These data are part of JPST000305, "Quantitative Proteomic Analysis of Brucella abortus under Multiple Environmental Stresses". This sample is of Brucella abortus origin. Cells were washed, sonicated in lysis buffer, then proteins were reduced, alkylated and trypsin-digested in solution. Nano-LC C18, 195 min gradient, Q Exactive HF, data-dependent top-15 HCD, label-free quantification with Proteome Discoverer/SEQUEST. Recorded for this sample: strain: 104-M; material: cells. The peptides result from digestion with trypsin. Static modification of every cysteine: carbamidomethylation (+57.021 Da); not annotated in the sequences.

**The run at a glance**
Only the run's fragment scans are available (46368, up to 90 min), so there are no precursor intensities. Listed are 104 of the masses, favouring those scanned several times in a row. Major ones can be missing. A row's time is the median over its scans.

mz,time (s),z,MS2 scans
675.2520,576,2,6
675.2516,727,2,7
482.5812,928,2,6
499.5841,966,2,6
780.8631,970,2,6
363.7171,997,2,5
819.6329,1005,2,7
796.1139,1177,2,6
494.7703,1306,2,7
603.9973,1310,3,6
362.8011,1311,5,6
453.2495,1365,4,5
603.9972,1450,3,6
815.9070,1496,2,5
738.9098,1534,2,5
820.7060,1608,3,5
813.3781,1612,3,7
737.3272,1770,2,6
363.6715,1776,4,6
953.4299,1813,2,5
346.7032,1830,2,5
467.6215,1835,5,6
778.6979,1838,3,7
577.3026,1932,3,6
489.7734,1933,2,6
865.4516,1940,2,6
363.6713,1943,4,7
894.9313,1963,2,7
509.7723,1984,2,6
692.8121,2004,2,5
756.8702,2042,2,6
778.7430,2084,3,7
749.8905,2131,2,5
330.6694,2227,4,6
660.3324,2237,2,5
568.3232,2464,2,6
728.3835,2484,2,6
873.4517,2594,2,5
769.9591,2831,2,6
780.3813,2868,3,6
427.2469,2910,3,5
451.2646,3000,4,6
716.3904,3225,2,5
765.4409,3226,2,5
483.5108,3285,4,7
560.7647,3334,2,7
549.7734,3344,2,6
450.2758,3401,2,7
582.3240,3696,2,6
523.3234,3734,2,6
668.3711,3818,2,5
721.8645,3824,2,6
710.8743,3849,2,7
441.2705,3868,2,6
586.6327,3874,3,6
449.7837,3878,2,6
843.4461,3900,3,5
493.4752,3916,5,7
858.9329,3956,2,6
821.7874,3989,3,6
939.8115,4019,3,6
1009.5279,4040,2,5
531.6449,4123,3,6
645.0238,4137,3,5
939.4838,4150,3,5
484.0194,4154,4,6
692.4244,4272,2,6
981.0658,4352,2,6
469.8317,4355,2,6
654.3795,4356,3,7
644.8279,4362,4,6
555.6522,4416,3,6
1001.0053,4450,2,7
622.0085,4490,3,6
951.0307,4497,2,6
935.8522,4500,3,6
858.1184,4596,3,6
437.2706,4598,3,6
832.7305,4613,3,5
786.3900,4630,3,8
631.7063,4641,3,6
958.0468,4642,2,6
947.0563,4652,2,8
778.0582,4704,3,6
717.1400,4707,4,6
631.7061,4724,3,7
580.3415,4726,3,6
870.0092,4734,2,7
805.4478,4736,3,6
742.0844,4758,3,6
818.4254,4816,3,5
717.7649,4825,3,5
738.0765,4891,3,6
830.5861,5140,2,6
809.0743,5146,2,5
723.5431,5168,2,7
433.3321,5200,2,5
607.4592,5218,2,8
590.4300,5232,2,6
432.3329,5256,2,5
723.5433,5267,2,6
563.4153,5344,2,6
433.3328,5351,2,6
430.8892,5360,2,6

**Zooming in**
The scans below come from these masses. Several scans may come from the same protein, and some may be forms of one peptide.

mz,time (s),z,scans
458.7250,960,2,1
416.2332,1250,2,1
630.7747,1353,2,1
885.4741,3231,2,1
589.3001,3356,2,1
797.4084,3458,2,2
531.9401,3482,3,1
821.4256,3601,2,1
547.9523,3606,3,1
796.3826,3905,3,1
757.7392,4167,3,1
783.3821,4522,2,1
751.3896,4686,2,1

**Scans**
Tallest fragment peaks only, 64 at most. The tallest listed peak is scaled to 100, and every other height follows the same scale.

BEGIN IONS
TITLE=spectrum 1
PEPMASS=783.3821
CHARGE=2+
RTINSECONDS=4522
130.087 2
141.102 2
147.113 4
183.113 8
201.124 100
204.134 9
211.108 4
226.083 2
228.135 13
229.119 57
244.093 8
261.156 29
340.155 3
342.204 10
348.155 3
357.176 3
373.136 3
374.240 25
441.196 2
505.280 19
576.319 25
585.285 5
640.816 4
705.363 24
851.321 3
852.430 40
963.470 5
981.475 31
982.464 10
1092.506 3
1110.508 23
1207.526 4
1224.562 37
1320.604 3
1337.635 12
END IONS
Fragment annotation:
147.113	y1
204.134	y2
261.156	y3
374.240	y4
505.280	y5
576.319	y6
705.363	y7
852.430	y8
981.475	y9
1110.508	y10
1224.562	y11
1337.635	y12
229.119	b2
342.204	b3
585.285	b5
130.087	y1-NH3
963.470	y9-H2O
1092.506	y10-H2O
1207.526	y11-NH3
1320.604	y12-NH3
211.108	b2-H2O
201.124	a2
226.083	NE-H2O internal
228.135	LN internal
244.093	NE internal
348.155	FEA internal
357.176	LNE internal
373.136	NEE internal
Proposed sequence: DILNEEFEAMLGGK (0.99)
Protein: sn-glycerol-3-phosphate-binding periplasmic protein UgpB (ugpB, Q578E6)

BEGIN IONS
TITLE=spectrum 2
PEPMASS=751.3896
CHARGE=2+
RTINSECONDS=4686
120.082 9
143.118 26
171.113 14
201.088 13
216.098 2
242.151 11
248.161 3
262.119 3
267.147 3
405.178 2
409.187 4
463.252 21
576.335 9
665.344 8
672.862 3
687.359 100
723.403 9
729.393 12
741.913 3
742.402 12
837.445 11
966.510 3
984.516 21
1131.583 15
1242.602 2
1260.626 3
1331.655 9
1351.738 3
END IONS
Fragment annotation:
248.161	y2
463.252	y4
576.335	y5
723.403	y6
837.445	y7
984.516	y8
1131.583	y9
1260.626	y10
1331.655	y11
171.113	b2
242.151	b3
966.510	y8-H2O
1242.602	y10-H2O
143.118	a2
201.088	AE internal
216.098	SQ internal
262.119	FN internal
409.187	FFN internal
120.082	imm F
Proposed sequence: GIAEFFNFLSQTK (0.99)
Protein: sn-glycerol-3-phosphate-binding periplasmic protein UgpB (ugpB, Q578E6)

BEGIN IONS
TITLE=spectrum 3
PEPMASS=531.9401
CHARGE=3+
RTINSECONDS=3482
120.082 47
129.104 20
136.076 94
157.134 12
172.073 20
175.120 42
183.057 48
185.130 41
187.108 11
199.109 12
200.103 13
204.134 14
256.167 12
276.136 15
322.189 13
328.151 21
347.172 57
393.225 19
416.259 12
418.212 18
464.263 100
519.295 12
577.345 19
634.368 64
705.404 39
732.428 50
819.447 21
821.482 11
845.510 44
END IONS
Fragment annotation:
175.120	y1
322.189	y2
393.225	y3
464.263	y4
577.345	y5
634.368	y6
705.404	y7
819.447	y8
172.073	b2
157.134	IA-CO internal
185.130	IA internal
256.167	IAA internal
328.151	PET internal
120.082	imm F
136.076	imm Y
Proposed sequence: GNYPETLNAGIAAFR (0.99)
Protein: sn-glycerol-3-phosphate-binding periplasmic protein UgpB (ugpB, Q578E6)

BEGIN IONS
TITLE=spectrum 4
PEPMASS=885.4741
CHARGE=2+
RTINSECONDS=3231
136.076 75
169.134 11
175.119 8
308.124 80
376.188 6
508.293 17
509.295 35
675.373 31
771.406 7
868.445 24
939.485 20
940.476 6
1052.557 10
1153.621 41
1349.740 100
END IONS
Fragment annotation:
868.445	y7
939.485	y8
1052.557	y9
1153.621	y10
1349.740	y12
675.373	y12^2+
308.124	b3
136.076	imm Y
Proposed sequence: SGYLPVTLAAYEETKK (0.90)
Protein: sn-glycerol-3-phosphate-binding periplasmic protein UgpB (ugpB, Q578E6)

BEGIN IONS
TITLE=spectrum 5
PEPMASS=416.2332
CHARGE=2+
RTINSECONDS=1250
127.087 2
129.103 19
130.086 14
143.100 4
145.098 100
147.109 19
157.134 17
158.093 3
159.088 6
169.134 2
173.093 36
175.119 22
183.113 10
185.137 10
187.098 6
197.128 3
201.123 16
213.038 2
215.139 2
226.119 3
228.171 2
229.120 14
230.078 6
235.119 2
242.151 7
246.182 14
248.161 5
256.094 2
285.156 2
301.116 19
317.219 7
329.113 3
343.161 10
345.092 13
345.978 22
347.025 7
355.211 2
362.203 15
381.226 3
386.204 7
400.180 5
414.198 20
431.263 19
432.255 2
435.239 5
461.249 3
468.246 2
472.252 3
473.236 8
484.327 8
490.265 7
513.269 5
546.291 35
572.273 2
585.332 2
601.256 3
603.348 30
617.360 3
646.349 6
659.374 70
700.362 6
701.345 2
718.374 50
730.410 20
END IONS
Fragment annotation:
246.182	y2
317.219	y3
431.263	y4
546.291	y5
659.374	y6
730.410	y7
173.093	b2
129.103	y1-H2O
130.086	y1-NH3
228.171	y2-H2O
145.098	a2
230.078	DN internal
285.156	NAV internal
301.116	DNA internal
343.161	LDN internal
414.198	ALDN internal
Proposed sequence: TALDNAVK (0.98)
Protein: sn-glycerol-3-phosphate-binding periplasmic protein UgpB (ugpB, Q578E6)
Looks chimeric with: IDLQNTK/2 at m/z 416.23, with b2 229.120, y2 248.161, y3 362.203, y4 490.265, y5 603.348, y6 718.374

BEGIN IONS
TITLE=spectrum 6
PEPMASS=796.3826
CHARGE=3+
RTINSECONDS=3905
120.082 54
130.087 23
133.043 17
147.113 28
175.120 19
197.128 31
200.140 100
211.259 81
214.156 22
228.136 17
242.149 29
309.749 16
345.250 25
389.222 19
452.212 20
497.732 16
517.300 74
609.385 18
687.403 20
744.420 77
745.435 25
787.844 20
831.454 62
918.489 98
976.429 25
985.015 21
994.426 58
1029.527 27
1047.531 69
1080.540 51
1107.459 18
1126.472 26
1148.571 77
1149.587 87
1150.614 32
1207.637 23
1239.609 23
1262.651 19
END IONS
Fragment annotation:
147.113	y1
345.250	y3
517.300	y5
687.403	y7
744.420	y8
831.454	y9
918.489	y10
1047.531	y11
1148.571	y12
242.149	b2
389.222	b3
994.426	b9
130.087	y1-NH3
1029.527	y11-H2O
976.429	b9-H2O
1107.459	b10-H2O
214.156	a2
228.136	GGL internal
120.082	imm F
133.043	imm C(cam)
Proposed sequence: QLFTSGECAMLTESSGGLGDVVK with an M+1 precursor (0.99)
Protein: sn-glycerol-3-phosphate-binding periplasmic protein UgpB (ugpB, Q578E6)

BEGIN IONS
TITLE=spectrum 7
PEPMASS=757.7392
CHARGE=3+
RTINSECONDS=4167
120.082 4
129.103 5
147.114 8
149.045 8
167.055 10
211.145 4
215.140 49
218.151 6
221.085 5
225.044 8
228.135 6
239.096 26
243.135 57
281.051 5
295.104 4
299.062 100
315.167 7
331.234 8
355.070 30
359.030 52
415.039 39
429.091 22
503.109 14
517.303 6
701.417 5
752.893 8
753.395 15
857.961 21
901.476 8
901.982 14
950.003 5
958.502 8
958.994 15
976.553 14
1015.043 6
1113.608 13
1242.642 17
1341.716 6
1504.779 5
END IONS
Fragment annotation:
147.114	y1
218.151	y2
331.234	y3
517.303	y5
701.417	y7
976.553	y9
1113.608	y10
1242.642	y11
1341.716	y12
1504.779	y13
752.893	y13^2+
857.961	y15^2+
901.476	y16^2+
958.502	y17^2+
1015.043	y18^2+
243.135	b2
129.103	y1-H2O
215.140	a2
315.167	INS internal
120.082	imm F
901.982	y16^2+ M+1
Proposed sequence: LEINSPLYVEHFQAIADLAK (0.99)
Protein: sn-glycerol-3-phosphate-binding periplasmic protein UgpB (ugpB, Q578E6)

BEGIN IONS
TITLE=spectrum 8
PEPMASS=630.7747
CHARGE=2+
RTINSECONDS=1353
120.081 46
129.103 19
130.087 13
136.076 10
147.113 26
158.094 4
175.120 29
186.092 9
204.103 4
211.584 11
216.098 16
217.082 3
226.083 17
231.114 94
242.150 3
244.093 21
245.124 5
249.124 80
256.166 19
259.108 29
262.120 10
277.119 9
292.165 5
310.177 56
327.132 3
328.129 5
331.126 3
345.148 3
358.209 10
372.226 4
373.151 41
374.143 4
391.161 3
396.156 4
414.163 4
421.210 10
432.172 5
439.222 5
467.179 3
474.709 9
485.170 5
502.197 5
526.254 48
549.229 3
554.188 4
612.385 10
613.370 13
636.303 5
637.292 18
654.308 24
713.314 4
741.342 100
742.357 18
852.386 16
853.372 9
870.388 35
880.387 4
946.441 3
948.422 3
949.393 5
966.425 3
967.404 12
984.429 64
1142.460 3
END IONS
Fragment annotation:
147.113	y1
310.177	y2
439.222	y3
526.254	y4
654.308	y5
741.342	y6
870.388	y7
984.429	y8
277.119	b2
391.161	b3
129.103	y1-H2O
130.087	y1-NH3
292.165	y2-H2O
421.210	y3-H2O
636.303	y5-H2O
637.292	y5-NH3
852.386	y7-H2O
853.372	y7-NH3
966.425	y8-H2O
967.404	y8-NH3
259.108	b2-H2O
373.151	b3-H2O
502.197	b4-H2O
249.124	a2
216.098	SQ internal
217.082	ES internal
226.083	NE-H2O internal
244.093	NE internal
262.120	FN internal
331.126	NES internal
432.172	ESQS internal
120.081	imm F
136.076	imm Y
Proposed sequence: EFNESQSEYK (0.99)
Protein: sn-glycerol-3-phosphate-binding periplasmic protein UgpB (ugpB, Q578E6)

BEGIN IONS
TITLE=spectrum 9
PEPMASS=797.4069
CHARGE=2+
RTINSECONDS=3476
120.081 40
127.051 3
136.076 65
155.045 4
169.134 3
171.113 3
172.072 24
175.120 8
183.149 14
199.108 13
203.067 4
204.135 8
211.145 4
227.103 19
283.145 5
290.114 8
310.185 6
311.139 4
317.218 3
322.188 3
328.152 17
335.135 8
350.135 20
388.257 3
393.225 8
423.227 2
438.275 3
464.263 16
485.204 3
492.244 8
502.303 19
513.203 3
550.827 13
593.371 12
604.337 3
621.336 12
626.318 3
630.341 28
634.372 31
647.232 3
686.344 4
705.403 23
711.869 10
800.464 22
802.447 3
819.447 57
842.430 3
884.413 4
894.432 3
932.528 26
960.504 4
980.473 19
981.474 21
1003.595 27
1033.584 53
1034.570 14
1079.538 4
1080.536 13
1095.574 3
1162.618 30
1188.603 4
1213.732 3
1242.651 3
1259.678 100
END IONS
The same neutral mass as scan 3, at another charge and at about the same time. Recurring here: that scan's b2, y1, y2, y3, y4, y6, y7 and y8.
Fragment annotation:
175.120	y1
322.188	y2
393.225	y3
464.263	y4
634.372	y6
705.403	y7
819.447	y8
932.528	y9
1033.584	y10
1162.618	y11
1259.678	y12
630.341	y12^2+
711.869	y13^2+
172.072	b2
335.135	b3
1242.651	y12-NH3
621.336	y12-H2O^2+
155.045	b2-NH3
171.113	GI internal
199.108	PE-CO internal
227.103	PE internal
328.152	PET internal
626.318	PETLNA internal
120.081	imm F
136.076	imm Y
Proposed sequence: GNYPETLNAGIAAFR (0.99)
Protein: sn-glycerol-3-phosphate-binding periplasmic protein UgpB (ugpB, Q578E6)
Looks chimeric with: SDFYVSFDNEAIGK/2 at m/z 796.37, with b2 203.067, y2 204.135, y3 317.218, b3 350.135, y4 388.257, y9 980.473, y10 1079.538

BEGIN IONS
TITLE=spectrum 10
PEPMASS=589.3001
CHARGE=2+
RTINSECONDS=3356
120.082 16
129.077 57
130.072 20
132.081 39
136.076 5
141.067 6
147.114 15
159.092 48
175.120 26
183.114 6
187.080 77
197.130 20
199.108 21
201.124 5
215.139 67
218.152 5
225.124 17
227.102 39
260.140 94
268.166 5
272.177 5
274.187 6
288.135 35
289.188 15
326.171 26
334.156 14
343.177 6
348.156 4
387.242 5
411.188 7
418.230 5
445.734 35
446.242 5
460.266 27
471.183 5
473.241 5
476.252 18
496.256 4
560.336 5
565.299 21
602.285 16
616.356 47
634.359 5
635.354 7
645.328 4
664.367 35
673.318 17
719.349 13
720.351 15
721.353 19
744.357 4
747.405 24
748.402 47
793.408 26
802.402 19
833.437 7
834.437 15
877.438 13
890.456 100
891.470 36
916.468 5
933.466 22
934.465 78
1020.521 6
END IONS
Fragment annotation:
147.114	y1
218.152	y2
289.188	y3
418.230	y4
565.299	y5
664.367	y6
793.408	y7
890.456	y8
445.734	y8^2+
288.135	b2
201.124	y2-NH3
260.140	a2
326.171	PEV internal
348.156	FEA internal
473.241	PEVF internal
602.285	PEVFE internal
673.318	PEVFEA internal
120.082	imm F
159.092	imm W
Proposed sequence: TWPEVFEAAK (0.99)
Protein: sn-glycerol-3-phosphate-binding periplasmic protein UgpB (ugpB, Q578E6)

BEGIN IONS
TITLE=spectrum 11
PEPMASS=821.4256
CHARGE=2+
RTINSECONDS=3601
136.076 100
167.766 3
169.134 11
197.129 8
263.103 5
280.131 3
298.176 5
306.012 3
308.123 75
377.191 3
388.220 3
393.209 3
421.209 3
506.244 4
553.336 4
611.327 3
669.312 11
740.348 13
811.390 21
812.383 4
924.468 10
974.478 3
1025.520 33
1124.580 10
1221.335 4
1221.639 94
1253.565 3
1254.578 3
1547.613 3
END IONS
Compared with scan 4, the neutral mass is about 128.10 Da lighter. Shared peaks include scan 4's b3. Moved by the same mass: scan 4's y7 to 740.348 (y6 here), y8 to 811.390 (y7 here), y9 to 924.468 (y8 here), y10 to 1025.520 (y9 here), y12 to 1221.639 (y11 here).
Fragment annotation:
506.244	y4
669.312	y5
740.348	y6
811.390	y7
924.468	y8
1025.520	y9
1124.580	y10
1221.639	y11
611.327	y11^2+
308.123	b3
421.209	b4
280.131	a3
169.134	PV-CO internal
197.129	PV internal
298.176	PVT internal
553.336	PVTLAA internal
136.076	imm Y
Proposed sequence: SGYLPVTLAAYEETK (0.99)
Protein: sn-glycerol-3-phosphate-binding periplasmic protein UgpB (ugpB, Q578E6)

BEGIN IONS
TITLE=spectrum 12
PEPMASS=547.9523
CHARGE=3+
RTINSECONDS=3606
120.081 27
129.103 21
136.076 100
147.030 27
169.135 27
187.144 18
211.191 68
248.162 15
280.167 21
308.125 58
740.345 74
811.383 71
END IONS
Same neutral mass as scan 11, at another charge and at about the same time. The peaks in common include that scan's b3, y6 and y7.
Fragment annotation:
248.162	y2
740.345	y6
811.383	y7
308.125	b3
129.103	y1-H2O
136.076	imm Y
Proposed sequence: SGYLPVTLAAYEETK (0.90)
Protein: sn-glycerol-3-phosphate-binding periplasmic protein UgpB (ugpB, Q578E6)

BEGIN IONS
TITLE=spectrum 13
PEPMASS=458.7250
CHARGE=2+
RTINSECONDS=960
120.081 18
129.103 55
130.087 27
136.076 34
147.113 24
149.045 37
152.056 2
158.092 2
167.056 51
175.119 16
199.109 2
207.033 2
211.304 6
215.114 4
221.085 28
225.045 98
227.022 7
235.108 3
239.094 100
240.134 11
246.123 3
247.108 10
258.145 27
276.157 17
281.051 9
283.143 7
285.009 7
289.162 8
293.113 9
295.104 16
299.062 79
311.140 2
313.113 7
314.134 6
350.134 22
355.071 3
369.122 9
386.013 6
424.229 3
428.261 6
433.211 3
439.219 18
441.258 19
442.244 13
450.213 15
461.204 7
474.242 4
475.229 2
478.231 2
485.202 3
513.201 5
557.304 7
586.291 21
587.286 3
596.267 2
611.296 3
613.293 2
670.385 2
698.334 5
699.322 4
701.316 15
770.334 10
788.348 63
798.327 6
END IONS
Fragment annotation:
147.113	y1
276.157	y2
439.219	y3
586.291	y4
701.316	y5
788.348	y6
478.231	b4
770.334	b6
129.103	y1-H2O
130.087	y1-NH3
258.145	y2-H2O
199.109	b2-NH3
314.134	b3-NH3
461.204	b4-NH3
450.213	parent-NH3^2+
350.134	SDF internal
513.201	SDFY internal
120.081	imm F
136.076	imm Y
Proposed sequence: KSDFYEK (0.99)
Protein: sn-glycerol-3-phosphate-binding periplasmic protein UgpB (ugpB, Q578E6)

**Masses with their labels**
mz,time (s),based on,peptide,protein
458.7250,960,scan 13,KSDFYEK,ugpB
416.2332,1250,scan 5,TALDNAVK,ugpB
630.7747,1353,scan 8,EFNESQSEYK,ugpB
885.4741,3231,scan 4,SGYLPVTLAAYEETKK,ugpB
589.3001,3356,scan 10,TWPEVFEAAK,ugpB
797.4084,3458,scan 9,GNYPETLNAGIAAFR,ugpB
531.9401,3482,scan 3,GNYPETLNAGIAAFR,ugpB
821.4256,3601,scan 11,SGYLPVTLAAYEETK,ugpB
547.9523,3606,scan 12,SGYLPVTLAAYEETK,ugpB
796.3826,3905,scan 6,QLFTSGECAMLTESSGGLGDVVK with an M+1 precursor,ugpB
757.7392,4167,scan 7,LEINSPLYVEHFQAIADLAK,ugpB
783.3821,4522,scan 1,DILNEEFEAMLGGK,ugpB
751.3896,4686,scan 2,GIAEFFNFLSQTK,ugpB

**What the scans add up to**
- Scans 1, 2, 3, 4, 5, 6, 7, 8, 9, 10, 11, 12 and 13: 11 peptides of sn-glycerol-3-phosphate-binding periplasmic protein UgpB (ugpB, Q578E6). These scans cover residues 49-58, 65-79, 170-179, 226-245, 260-282, 323-335, 344-365, 398-411 and 416-423 of its 433 residues.